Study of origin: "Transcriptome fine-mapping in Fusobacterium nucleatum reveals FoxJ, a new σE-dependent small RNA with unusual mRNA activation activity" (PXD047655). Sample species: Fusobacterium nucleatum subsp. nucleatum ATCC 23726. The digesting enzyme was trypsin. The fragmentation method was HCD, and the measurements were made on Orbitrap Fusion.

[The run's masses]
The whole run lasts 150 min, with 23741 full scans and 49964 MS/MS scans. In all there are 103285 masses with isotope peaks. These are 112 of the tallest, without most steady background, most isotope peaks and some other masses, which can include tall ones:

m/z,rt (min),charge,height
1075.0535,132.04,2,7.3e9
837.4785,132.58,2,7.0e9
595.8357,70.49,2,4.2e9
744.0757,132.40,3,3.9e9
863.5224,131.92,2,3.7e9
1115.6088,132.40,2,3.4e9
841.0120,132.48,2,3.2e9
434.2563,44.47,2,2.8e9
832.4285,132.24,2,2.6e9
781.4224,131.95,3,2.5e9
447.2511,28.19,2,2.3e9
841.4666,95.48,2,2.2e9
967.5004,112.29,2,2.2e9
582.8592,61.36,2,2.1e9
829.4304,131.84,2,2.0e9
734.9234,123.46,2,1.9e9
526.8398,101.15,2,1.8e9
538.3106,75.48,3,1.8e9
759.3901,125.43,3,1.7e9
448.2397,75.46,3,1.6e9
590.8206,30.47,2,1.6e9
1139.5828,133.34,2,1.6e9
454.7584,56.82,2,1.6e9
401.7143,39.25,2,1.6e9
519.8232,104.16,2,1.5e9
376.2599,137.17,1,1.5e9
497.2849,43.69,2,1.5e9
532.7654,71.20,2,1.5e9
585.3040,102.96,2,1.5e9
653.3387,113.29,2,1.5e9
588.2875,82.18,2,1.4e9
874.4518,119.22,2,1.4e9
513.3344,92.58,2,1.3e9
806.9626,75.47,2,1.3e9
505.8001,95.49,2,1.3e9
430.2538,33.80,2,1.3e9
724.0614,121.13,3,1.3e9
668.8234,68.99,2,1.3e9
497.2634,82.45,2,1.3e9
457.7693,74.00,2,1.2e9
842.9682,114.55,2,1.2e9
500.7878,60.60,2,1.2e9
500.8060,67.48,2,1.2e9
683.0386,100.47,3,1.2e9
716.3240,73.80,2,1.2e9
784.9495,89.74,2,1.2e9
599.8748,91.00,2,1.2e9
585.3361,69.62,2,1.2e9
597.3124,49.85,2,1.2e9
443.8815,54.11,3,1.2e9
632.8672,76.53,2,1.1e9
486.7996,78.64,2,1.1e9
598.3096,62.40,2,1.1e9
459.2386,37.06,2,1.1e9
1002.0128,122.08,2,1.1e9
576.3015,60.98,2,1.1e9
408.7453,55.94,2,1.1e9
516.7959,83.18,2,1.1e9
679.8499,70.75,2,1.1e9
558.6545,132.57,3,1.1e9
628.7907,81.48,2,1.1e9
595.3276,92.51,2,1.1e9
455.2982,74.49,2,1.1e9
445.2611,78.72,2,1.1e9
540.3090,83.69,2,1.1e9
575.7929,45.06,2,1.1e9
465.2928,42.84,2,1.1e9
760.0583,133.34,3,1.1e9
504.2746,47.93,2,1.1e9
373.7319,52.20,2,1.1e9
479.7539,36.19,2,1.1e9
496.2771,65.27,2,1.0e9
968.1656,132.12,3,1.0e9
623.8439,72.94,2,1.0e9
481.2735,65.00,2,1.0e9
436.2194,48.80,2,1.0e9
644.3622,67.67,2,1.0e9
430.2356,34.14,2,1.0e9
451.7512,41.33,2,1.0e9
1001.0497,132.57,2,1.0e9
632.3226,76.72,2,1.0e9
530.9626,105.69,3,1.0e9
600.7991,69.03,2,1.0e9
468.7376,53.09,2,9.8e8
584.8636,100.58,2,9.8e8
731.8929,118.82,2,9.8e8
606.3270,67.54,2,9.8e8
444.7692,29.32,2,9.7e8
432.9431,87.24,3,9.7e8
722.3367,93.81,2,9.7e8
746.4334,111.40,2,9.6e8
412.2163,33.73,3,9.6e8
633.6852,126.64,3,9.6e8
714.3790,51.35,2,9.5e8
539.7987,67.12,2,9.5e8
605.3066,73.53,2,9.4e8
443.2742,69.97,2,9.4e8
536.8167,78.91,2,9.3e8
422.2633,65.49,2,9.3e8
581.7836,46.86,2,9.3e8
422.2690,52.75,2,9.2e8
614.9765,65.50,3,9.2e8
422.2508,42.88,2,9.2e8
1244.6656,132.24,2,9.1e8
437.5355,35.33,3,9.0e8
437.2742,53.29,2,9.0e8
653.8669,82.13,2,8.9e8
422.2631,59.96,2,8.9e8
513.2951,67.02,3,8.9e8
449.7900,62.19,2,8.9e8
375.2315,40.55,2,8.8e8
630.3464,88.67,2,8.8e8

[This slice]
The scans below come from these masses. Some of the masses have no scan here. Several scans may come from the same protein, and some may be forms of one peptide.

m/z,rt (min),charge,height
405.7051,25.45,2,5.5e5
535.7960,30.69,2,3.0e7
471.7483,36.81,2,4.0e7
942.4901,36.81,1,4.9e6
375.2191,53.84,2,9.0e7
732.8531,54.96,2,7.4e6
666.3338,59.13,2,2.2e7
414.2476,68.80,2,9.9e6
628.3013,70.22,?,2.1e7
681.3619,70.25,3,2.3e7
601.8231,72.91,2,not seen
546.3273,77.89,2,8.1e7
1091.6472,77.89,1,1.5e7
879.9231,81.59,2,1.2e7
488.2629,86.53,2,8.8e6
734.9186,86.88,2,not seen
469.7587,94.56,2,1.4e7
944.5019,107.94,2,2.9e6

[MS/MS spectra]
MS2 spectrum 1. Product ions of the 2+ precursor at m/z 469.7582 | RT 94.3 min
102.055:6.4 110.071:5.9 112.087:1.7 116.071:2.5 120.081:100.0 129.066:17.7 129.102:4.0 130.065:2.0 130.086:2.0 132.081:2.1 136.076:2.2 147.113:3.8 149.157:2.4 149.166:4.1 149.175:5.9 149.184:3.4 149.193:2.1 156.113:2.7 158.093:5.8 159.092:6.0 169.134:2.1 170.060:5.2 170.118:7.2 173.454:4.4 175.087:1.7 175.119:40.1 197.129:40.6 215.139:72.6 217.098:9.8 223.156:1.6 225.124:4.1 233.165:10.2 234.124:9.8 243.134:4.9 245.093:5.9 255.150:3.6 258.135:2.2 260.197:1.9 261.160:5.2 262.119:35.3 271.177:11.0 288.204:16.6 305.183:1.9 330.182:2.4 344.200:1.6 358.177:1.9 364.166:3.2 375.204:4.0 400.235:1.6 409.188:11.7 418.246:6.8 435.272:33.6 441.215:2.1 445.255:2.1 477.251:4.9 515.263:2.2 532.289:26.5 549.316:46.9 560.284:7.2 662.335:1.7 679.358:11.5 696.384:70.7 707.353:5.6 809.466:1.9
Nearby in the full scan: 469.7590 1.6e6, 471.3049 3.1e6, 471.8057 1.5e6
Identified fragments: 175.119 = y1; 288.204 = y2; 435.272 = y3; 549.316 = y4; 696.384 = y5; 809.466 = y6; 243.134 = b2; 158.093 = y1-NH3; 271.177 = y2-NH3; 418.246 = y3-NH3; 532.289 = y4-NH3; 679.358 = y5-NH3; 225.124 = b2-H2O; 102.055 = a1; 215.139 = a2; 233.165 = int(IF-CO); 234.124 = int(FN-CO); 261.160 = int(IF); 262.119 = int(FN); 375.204 = int(IFN); 409.188 = int(FNF); 112.087 = R-NH3 immonium; 120.081 = F immonium
ID: EIFNFIR
Confidence: 99%
Source protein: Methionyl-tRNA formyltransferase (fmt, Q8RDM3)

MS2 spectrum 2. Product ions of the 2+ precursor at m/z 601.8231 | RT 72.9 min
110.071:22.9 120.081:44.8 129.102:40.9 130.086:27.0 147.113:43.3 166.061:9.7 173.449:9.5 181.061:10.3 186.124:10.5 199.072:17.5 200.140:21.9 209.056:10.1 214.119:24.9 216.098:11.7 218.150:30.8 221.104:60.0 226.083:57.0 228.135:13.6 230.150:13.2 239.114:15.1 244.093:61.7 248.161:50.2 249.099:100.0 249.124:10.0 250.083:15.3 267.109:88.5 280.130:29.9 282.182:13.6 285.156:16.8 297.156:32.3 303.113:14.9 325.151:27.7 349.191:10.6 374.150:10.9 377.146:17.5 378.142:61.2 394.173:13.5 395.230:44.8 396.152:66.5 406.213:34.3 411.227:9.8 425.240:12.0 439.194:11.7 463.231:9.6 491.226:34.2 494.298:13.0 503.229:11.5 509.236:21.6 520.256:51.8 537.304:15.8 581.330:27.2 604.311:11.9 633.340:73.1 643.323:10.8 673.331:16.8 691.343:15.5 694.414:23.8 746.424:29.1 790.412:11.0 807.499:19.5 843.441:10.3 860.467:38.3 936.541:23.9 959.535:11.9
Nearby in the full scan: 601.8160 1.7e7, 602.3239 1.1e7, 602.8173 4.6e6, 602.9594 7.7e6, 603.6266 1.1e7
Identified fragments: 147.113 = y1; 248.161 = y2; 395.230 = y3; 494.298 = y4; 581.330 = y5; 694.414 = y6; 807.499 = y7; 936.541 = y8; 537.304 = y9(2+); 267.109 = b2; 396.152 = b3; 509.236 = b4; 129.102 = y1-H2O; 130.086 = y1-NH3; 230.150 = y2-H2O; 249.099 = b2-H2O; 378.142 = b3-H2O; 491.226 = b4-H2O; 604.311 = b5-H2O; 691.343 = b6-H2O; 790.412 = b7-H2O; 239.114 = a2; 249.124 = int(FT); 110.071 = H immonium; 120.081 = F immonium
ID: EHEIISVFTK
Confidence: 99%
Source protein: Methionyl-tRNA formyltransferase (fmt, Q8RDM3)
Apparently also in the isolation window: ENVNILNGMAK [z=2] - 218.150 = y2; 244.093 = b2; 349.191 = y3; 406.213 = y4; 520.256 = y5; 633.340 = y6; 746.424 = y7; 860.467 = y8; 959.535 = y9

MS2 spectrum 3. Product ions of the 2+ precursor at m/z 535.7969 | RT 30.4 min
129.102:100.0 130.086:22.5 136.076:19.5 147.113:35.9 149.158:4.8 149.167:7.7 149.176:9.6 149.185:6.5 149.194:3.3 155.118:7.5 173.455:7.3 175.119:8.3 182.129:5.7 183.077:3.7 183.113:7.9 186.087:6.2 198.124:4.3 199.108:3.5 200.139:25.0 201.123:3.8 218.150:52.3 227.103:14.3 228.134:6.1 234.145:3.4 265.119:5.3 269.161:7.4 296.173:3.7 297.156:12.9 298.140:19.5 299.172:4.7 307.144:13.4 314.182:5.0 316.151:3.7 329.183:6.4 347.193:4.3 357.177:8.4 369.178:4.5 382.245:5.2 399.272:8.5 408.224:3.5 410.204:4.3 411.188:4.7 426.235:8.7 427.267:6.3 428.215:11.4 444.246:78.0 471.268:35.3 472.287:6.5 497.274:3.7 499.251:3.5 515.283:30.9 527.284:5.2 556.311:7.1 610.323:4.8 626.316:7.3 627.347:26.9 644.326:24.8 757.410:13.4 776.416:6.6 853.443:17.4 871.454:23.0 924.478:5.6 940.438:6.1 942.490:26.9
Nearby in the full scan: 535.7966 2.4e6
Identified fragments: 147.113 = y1; 218.150 = y2; 347.193 = y3; 444.246 = y4; 515.283 = y5; 644.326 = y6; 757.410 = y7; 871.454 = y8; 942.490 = y9; 200.139 = b2; 314.182 = b3; 427.267 = b4; 556.311 = b5; 627.347 = b6; 853.443 = b8; 924.478 = b9; 129.102 = y1-H2O; 130.086 = y1-NH3; 201.123 = y2-NH3; 329.183 = y3-H2O; 426.235 = y4-H2O; 497.274 = y5-H2O; 626.316 = y6-H2O; 182.129 = b2-H2O; 183.113 = b2-NH3; 296.173 = b3-H2O; 297.156 = b3-NH3; 610.323 = b6-NH3; 399.272 = a4; 527.284 = precursor-NH3(2+); 186.087 = int(AN); 199.108 = int(PE-CO); 227.103 = int(PE); 228.134 = int(NI); 298.140 = int(EAP); 299.172 = int(ANI); 357.177 = int(NIE); 369.178 = int(APEA); 428.215 = int(ANIE)
ID: KANIEAPEAK
Confidence: 99%
Source protein: HicB family protein (HMPREF0397_0611, D5RBM6)

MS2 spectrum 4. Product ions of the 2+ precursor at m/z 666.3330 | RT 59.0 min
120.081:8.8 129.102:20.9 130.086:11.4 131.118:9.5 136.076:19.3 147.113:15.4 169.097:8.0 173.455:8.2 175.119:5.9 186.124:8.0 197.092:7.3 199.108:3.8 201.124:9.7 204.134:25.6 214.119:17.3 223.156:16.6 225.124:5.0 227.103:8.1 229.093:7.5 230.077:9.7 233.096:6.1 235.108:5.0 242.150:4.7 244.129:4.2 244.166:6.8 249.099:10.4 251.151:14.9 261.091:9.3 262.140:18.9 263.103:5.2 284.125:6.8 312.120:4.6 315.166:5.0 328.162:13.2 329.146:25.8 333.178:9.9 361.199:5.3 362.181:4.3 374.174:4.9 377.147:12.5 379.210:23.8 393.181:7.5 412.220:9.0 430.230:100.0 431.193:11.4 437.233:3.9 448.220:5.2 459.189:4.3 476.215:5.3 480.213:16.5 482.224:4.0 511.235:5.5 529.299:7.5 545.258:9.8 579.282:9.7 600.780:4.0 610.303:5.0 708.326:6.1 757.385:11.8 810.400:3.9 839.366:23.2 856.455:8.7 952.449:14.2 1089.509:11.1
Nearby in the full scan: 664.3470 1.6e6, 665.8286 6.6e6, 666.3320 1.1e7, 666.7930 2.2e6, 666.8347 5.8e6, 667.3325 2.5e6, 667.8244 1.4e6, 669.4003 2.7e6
Identified fragments: 147.113 = y1; 204.134 = y2; 333.178 = y3; 430.230 = y4; 529.299 = y5; 757.385 = y7; 856.455 = y8; 214.119 = b2; 329.146 = b3; 476.215 = b4; 129.102 = y1-H2O; 130.086 = y1-NH3; 315.166 = y3-H2O; 412.220 = y4-H2O; 197.092 = b2-NH3; 312.120 = b3-NH3; 459.189 = b4-NH3; 186.124 = a2; 448.220 = a4; 284.125 = int(PEG); 328.162 = int(VNN); 377.147 = int(NDF); 120.081 = F immonium
ID: VNDFVNNVPEGK
Confidence: 99%
Source protein: HicB family protein (HMPREF0397_0611, D5RBM6)
Apparently also in the isolation window: IQHIMEVSMDK [z=2] - 242.150 = b2; 262.140 = y2; 379.210 = b3; 393.181 = y3; 480.213 = y4; 579.282 = y5; 708.326 = y6; 839.366 = y7; 952.449 = y8; 1089.509 = y9

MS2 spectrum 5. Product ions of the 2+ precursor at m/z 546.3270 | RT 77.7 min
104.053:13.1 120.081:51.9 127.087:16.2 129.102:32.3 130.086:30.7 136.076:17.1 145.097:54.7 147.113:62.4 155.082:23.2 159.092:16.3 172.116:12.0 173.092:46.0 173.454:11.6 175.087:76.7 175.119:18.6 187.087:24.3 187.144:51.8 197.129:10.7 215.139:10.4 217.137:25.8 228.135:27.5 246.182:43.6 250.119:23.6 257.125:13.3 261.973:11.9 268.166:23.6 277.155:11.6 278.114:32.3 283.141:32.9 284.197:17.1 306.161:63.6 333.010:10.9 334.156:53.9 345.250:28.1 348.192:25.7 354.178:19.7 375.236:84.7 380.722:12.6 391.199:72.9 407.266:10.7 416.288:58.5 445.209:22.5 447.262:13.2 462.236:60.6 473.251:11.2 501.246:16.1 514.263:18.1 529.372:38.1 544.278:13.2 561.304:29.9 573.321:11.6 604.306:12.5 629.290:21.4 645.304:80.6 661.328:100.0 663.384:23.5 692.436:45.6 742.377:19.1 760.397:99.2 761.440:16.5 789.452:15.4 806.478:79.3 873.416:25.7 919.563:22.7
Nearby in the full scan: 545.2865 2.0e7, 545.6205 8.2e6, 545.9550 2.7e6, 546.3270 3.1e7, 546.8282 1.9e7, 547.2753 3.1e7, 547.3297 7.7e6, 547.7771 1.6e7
Identified fragments: 147.113 = y1; 246.182 = y2; 345.250 = y3; 416.288 = y4; 529.372 = y5; 692.436 = y6; 806.478 = y7; 919.563 = y8; 173.092 = b2; 129.102 = y1-H2O; 130.086 = y1-NH3; 789.452 = y7-NH3; 155.082 = b2-H2O; 268.166 = b3-H2O; 145.097 = a2; 284.197 = int(IAV); 348.192 = int(YIA); 391.199 = int(INY); 447.262 = int(YIAV); 462.236 = int(NYIA); 136.076 = Y immonium
ID: ATINYIAVVK
Confidence: 99%
Source protein: HicB family protein (HMPREF0397_0611, D5RBM6)
Apparently also in the isolation window: MIREDIDPGQAFIK [z=3] - 407.266 = y3; 645.304 = b5; 663.384 = y6; 873.416 = b7

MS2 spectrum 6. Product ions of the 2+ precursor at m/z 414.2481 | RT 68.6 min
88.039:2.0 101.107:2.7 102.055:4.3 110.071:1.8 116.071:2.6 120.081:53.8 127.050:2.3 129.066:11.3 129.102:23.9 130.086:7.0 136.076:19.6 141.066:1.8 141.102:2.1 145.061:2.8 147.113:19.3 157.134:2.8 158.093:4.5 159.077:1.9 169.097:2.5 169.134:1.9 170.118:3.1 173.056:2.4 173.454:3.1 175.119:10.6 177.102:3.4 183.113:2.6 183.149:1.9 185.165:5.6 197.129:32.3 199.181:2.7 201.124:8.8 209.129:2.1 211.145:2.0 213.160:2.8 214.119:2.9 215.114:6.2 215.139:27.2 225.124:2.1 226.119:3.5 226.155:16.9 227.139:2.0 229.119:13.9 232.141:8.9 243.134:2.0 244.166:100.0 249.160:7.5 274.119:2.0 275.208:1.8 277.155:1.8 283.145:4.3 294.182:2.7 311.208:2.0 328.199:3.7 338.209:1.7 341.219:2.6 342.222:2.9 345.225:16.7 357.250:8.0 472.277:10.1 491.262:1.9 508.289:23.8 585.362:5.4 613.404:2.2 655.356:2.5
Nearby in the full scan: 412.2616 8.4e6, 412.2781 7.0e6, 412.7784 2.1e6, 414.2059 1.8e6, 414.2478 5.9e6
Identified fragments: 147.113 = y1; 244.166 = y2; 357.250 = y3; 472.277 = y4; 585.362 = y5; 243.134 = b2; 129.102 = y1-H2O; 130.086 = y1-NH3; 226.155 = y2-H2O; 227.139 = y2-NH3; 225.124 = b2-H2O; 338.209 = b3-H2O; 102.055 = a1; 215.139 = a2; 88.039 = D immonium; 101.107 = K immonium
ID: EIIDIPK
Confidence: 90%
Source protein: a variant or close relative of Methionyl-tRNA formyltransferase (fmt, Q8RDM3)

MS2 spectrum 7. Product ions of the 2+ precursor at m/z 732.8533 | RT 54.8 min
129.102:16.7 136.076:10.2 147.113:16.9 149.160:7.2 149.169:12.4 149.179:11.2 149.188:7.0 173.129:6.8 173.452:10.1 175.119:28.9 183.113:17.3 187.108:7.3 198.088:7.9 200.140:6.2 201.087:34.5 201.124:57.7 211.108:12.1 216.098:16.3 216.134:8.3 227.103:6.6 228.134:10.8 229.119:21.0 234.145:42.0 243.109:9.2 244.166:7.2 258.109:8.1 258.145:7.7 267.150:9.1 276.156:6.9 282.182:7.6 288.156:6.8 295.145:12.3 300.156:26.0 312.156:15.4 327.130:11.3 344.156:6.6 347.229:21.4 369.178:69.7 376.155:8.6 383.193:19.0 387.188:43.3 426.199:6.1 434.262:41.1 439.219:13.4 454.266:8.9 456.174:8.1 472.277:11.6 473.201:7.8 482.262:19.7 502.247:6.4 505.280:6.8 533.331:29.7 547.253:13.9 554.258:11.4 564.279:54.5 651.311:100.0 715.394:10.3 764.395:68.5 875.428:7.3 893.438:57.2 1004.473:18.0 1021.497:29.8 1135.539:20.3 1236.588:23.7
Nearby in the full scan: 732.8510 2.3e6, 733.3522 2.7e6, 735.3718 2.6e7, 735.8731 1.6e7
Identified fragments: 175.119 = y1; 564.279 = y4; 651.311 = y5; 764.395 = y6; 893.438 = y7; 1021.497 = y8; 1135.539 = y9; 1236.588 = y10; 229.119 = b2; 547.253 = y4-NH3; 875.428 = y7-H2O; 1004.473 = y8-NH3; 502.247 = y8-H2O(2+); 211.108 = b2-H2O; 312.156 = b3-H2O; 426.199 = b4-H2O; 554.258 = b5-H2O; 201.124 = a2; 198.088 = int(TN-H2O); 216.098 = int(TN); 243.109 = int(NQ); 258.109 = int(QE); 344.156 = int(TNQ); 473.201 = int(TNQE); 136.076 = Y immonium
ID: EVTNQEISPYER
Confidence: 99%
Source protein: Transporter, MotA/TolQ/ExbB proton channel family protein (HMPREF0397_0654, D5RBR9)

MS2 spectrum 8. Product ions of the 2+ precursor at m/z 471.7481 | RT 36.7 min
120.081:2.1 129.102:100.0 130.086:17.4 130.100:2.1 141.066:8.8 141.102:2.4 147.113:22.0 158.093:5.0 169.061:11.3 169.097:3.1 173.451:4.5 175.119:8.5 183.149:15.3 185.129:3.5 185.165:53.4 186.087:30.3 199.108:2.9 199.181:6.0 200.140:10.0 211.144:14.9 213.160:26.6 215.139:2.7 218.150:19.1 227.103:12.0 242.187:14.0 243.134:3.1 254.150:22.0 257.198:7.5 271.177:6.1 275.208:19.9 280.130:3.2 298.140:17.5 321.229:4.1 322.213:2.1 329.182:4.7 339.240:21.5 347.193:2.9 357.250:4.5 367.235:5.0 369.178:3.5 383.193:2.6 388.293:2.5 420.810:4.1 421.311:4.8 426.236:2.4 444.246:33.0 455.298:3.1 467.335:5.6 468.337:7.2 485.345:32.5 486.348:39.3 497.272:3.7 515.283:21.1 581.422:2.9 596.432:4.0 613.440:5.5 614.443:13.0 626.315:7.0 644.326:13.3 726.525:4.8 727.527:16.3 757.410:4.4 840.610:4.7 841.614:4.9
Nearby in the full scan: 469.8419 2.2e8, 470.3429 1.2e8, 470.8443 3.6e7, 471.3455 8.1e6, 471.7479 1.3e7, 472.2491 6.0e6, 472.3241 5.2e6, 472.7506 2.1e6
Against scan 3, this peptide measures about 128.10 Da lighter. The peaks in common include scan 3's y1, y2, y3, y4, y5, y6 and y7. Shifted by that mass: scan 3's b3 to 186.087 (b2 here).
Identified fragments: 147.113 = y1; 218.150 = y2; 347.193 = y3; 444.246 = y4; 515.283 = y5; 644.326 = y6; 757.410 = y7; 186.087 = b2; 129.102 = y1-H2O; 130.086 = y1-NH3; 200.140 = y2-H2O; 329.182 = y3-H2O; 426.236 = y4-H2O; 497.272 = y5-H2O; 626.315 = y6-H2O; 169.061 = b2-NH3; 158.093 = a2; 271.177 = a3; 280.130 = int(EAP-H2O); 298.140 = int(EAP); 369.178 = int(APEA)
ID: ANIEAPEAK
Confidence: 99%
Source protein: HicB family protein (HMPREF0397_0611, D5RBM6)

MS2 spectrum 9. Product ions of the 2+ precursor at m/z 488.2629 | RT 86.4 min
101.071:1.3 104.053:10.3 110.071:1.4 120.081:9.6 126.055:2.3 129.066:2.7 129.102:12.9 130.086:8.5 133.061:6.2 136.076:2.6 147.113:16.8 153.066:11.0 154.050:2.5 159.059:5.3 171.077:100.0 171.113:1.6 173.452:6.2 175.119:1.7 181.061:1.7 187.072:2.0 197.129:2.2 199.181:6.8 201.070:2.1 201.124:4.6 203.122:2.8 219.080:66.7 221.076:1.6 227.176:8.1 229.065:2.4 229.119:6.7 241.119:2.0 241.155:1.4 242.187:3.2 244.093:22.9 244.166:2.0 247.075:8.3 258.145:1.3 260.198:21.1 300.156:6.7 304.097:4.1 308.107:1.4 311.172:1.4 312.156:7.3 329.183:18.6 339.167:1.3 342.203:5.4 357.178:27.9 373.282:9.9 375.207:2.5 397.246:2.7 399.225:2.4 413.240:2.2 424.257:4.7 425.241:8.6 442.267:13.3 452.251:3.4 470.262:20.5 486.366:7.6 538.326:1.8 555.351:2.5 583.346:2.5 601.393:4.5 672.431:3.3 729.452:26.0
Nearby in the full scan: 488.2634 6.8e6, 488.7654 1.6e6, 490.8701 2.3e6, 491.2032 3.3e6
Identified fragments: 147.113 = y1; 260.198 = y2; 373.282 = y3; 486.366 = y4; 601.393 = y5; 672.431 = y6; 729.452 = y7; 247.075 = b2; 304.097 = b3; 129.102 = y1-H2O; 130.086 = y1-NH3; 242.187 = y2-H2O; 229.065 = b2-H2O; 219.080 = a2; 244.093 = int(GAD); 300.156 = int(ADL); 342.203 = int(DLL); 357.178 = int(GADL); 413.240 = int(ADLL); 104.053 = M immonium
ID: DMGADLLLK
Confidence: 99%
Source protein: Methionyl-tRNA formyltransferase (fmt, Q8RDM3)

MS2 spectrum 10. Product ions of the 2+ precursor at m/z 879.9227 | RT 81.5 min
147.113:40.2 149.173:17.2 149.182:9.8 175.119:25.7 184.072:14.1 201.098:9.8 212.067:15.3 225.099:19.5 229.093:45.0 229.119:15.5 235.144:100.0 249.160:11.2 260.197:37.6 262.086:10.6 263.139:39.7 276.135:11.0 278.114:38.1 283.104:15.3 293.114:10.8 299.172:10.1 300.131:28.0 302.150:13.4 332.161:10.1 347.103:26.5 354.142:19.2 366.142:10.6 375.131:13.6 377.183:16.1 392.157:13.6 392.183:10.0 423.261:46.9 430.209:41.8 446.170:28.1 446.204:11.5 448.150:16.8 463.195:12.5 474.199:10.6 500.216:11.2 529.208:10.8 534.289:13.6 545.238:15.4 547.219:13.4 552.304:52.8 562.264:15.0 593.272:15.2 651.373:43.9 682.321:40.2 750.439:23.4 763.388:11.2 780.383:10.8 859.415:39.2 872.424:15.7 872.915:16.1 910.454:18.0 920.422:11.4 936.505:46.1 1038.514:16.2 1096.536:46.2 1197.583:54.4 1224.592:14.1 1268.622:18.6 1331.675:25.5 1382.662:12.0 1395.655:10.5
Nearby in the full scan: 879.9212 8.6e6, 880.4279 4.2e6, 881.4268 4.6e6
Identified fragments: 147.113 = y1; 260.197 = y2; 423.261 = y3; 552.304 = y4; 651.373 = y5; 750.439 = y6; 936.505 = y8; 1096.536 = y9; 1197.583 = y10; 1268.622 = y11; 1382.662 = y12; 263.139 = b2; 377.183 = b3; 562.264 = b5; 534.289 = y4-H2O; 474.199 = b4-NH3; 545.238 = b5-NH3; 235.144 = a2; 201.098 = int(NN-CO); 229.093 = int(NN); 229.119 = int(EV); 262.086 = int(TC(cam)); 278.114 = int(YN); 293.114 = int(EY); 300.131 = int(NNA); 347.103 = int(C(cam)GE); 392.157 = int(YNN); 392.183 = int(VEY); 446.170 = int(C(cam)GEV); 448.150 = int(TC(cam)GE); 463.195 = int(YNNA)
ID: VYNNATC(cam)GEVVEYLK
Confidence: 99%
Source protein: Methionyl-tRNA formyltransferase (fmt, Q8RDM3)

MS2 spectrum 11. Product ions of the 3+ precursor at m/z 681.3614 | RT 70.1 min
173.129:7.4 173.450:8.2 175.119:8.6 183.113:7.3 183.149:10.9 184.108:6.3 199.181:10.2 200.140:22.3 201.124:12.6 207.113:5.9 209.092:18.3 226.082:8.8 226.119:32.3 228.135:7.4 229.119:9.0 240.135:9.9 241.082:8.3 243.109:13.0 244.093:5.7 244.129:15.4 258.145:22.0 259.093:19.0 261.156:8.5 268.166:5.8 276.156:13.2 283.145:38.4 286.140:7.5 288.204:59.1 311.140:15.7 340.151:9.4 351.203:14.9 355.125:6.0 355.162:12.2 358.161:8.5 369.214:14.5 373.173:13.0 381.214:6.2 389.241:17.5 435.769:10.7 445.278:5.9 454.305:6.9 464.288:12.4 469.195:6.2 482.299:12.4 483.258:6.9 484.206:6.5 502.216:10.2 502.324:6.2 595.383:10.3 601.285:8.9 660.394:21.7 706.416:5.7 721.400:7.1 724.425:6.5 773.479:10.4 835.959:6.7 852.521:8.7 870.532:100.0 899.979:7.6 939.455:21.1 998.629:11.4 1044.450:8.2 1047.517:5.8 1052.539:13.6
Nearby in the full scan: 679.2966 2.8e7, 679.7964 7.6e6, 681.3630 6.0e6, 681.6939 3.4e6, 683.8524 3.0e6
Identified fragments: 276.156 = y2; 389.241 = y3; 502.324 = y4; 660.394 = y6; 773.479 = y7; 870.532 = y8; 435.769 = y8(2+); 998.629 = y9; 721.400 = y13(2+); 899.979 = y16(2+); 244.129 = b2; 373.173 = b3; 502.216 = b4; 601.285 = b5; 1044.450 = b9; 258.145 = y2-H2O; 852.521 = y8-H2O; 226.119 = b2-H2O; 355.162 = b3-H2O; 484.206 = b4-H2O; 200.140 = int(AK); 201.124 = int(EV-CO); 226.082 = int(EN-H2O); 229.119 = int(EV); 241.082 = int(EE-H2O); 244.093 = int(EN); 259.093 = int(EE); 268.166 = int(PLG); 340.151 = int(EEV-H2O); 358.161 = int(EEV); 369.214 = int(PLGT); 482.299 = int(PLGTI); 595.383 = int(PLGTIL)
ID: DKEEVEENAKPLGTILEK
Confidence: 99%
Source protein: HicB family protein (HMPREF0397_0611, D5RBM6)

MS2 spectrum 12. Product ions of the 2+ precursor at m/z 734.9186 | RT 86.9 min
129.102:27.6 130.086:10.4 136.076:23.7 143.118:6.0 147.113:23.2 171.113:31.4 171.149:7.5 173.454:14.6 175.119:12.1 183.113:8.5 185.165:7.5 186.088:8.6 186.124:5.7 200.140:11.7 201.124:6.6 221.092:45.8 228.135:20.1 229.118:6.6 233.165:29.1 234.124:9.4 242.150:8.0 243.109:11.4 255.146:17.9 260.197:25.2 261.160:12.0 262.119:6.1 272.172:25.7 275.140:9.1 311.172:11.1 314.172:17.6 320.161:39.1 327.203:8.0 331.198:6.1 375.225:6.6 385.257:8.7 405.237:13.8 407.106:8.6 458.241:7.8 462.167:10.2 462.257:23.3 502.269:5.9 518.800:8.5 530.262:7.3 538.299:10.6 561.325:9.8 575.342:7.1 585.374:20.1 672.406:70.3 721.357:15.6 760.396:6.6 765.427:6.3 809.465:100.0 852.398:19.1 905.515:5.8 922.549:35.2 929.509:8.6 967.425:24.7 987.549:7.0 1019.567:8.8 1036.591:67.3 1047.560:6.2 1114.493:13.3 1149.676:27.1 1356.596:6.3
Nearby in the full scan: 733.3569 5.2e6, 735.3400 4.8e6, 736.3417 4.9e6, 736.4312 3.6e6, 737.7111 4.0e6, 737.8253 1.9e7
Identified fragments: 175.119 = y1; 272.172 = y2; 385.257 = y3; 585.374 = y5; 672.406 = y6; 809.465 = y7; 405.237 = y7(2+); 922.549 = y8; 1036.591 = y9; 518.800 = y9(2+); 1149.676 = y10; 575.342 = y10(2+); 221.092 = b2; 320.161 = b3; 255.146 = y2-NH3; 905.515 = y8-NH3; 1019.567 = y9-NH3; 530.262 = b5-NH3; 183.113 = int(SL-H2O); 200.140 = int(IN-CO); 201.124 = int(SL); 228.135 = int(IN); 327.203 = int(VIN); 136.076 = Y immonium
ID: YGVINLHSSLLPR
Confidence: 99%
Source protein: Methionyl-tRNA formyltransferase (fmt, Q8RDM3)
Apparently also in the isolation window: IGANFDMC(cam)VSDIK [z=2] - 147.113 = y1; 171.113 = b2; 242.150 = b3; 260.197 = y2; 375.225 = y3; 462.257 = y4; 561.325 = y5; 721.357 = y6; 852.398 = y7; 967.425 = y8; 1114.493 = y9; 1356.596 = y12

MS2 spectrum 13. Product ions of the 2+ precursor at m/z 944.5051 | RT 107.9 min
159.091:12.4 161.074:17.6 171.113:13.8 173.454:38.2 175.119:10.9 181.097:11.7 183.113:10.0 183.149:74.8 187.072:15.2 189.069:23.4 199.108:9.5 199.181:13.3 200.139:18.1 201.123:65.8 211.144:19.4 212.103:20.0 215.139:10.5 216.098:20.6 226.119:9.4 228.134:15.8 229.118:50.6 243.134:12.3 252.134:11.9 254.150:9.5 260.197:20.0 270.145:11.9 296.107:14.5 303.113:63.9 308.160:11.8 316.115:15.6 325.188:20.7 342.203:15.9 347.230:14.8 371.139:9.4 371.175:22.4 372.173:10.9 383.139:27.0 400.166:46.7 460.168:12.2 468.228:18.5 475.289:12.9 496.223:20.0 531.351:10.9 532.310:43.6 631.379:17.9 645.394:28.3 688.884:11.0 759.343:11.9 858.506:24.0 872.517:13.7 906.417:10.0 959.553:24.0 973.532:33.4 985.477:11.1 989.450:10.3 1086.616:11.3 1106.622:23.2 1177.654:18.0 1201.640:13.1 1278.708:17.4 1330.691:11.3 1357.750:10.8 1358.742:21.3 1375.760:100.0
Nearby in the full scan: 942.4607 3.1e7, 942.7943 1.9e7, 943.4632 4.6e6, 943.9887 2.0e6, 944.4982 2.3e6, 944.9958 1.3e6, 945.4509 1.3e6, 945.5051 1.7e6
Identified fragments: 260.197 = y2; 531.351 = y5; 645.394 = y6; 872.517 = y8; 959.553 = y9; 1106.622 = y10; 1177.654 = y11; 1278.708 = y12; 1375.760 = y13; 189.069 = b2; 303.113 = b3; 400.166 = b4; 1357.750 = y13-H2O; 1358.742 = y13-NH3; 383.139 = b4-NH3; 496.223 = b5-NH3; 161.074 = a2; 372.173 = a4; 252.134 = int(PTA-H2O); 270.145 = int(PTA); 325.188 = int(NPI)
ID: GMNPIPTAFSNLNGTIIK
Confidence: 99%
Source protein: Methionyl-tRNA formyltransferase (fmt, Q8RDM3)

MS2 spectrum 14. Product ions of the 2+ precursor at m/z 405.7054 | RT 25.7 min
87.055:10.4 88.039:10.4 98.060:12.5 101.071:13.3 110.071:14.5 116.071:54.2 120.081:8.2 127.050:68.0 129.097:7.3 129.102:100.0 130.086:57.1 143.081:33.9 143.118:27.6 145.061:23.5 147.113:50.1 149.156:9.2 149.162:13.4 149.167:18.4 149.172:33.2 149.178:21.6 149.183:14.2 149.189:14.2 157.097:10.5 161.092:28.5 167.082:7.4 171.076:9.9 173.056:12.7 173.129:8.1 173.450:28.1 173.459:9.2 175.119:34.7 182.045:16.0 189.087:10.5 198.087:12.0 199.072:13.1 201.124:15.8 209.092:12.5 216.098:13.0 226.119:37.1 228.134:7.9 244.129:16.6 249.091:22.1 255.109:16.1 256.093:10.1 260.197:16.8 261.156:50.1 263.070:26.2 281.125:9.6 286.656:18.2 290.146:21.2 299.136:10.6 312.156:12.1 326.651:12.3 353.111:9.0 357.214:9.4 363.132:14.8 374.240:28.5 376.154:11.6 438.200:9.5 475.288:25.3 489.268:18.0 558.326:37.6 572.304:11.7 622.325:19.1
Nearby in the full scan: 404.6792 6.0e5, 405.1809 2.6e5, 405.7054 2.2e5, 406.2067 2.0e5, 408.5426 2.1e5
Identified fragments: 147.113 = y1; 260.197 = y2; 374.240 = y3; 475.288 = y4; 622.325 = y5; 189.087 = b2; 129.102 = y1-H2O; 130.086 = y1-NH3; 357.214 = y3-NH3; 558.326 = y5-CH4SO; 171.076 = b2-H2O; 161.092 = a2; 87.055 = N immonium
ID: STM(ox)TNLK
Confidence: 99%
Source protein: HicB family protein (HMPREF0397_0611, D5RBM6)

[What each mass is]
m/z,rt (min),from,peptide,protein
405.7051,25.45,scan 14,STM(ox)TNLK,HicB family protein (D5RBM6)
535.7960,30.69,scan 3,KANIEAPEAK,HicB family protein (D5RBM6)
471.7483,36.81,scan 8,ANIEAPEAK,HicB family protein (D5RBM6)
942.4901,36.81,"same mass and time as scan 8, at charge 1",ANIEAPEAK,HicB family protein (D5RBM6)
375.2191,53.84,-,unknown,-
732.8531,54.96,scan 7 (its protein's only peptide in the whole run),EVTNQEISPYER,"Transporter, MotA/TolQ/ExbB proton channel family protein (D5RBR9) (rests on one peptide)"
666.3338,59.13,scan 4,VNDFVNNVPEGK,HicB family protein (D5RBM6)
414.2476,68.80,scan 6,EIIDIPK,a variant or close relative of fmt
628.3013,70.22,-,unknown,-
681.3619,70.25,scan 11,DKEEVEENAKPLGTILEK,HicB family protein (D5RBM6)
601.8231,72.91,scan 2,EHEIISVFTK,fmt
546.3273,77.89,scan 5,ATINYIAVVK,HicB family protein (D5RBM6)
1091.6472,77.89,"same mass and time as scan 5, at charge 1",ATINYIAVVK,HicB family protein (D5RBM6)
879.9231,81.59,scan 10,VYNNATC(cam)GEVVEYLK,fmt
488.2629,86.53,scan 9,DMGADLLLK,fmt
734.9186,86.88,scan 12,YGVINLHSSLLPR,fmt
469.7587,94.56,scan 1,EIFNFIR,fmt
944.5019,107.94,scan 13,GMNPIPTAFSNLNGTIIK,fmt

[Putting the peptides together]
- Scans 1, 2, 6, 9, 10, 12 and 13: 7 peptides of Methionyl-tRNA formyltransferase (fmt, Q8RDM3) or of its close relatives.
- Scans 3, 4, 5, 8, 11 and 14: 6 peptides of HicB family protein (HMPREF0397_0611, D5RBM6). These scans cover residues 2-11, 55-64, 92-98, 114-125 and 267-284 of its 290 residues.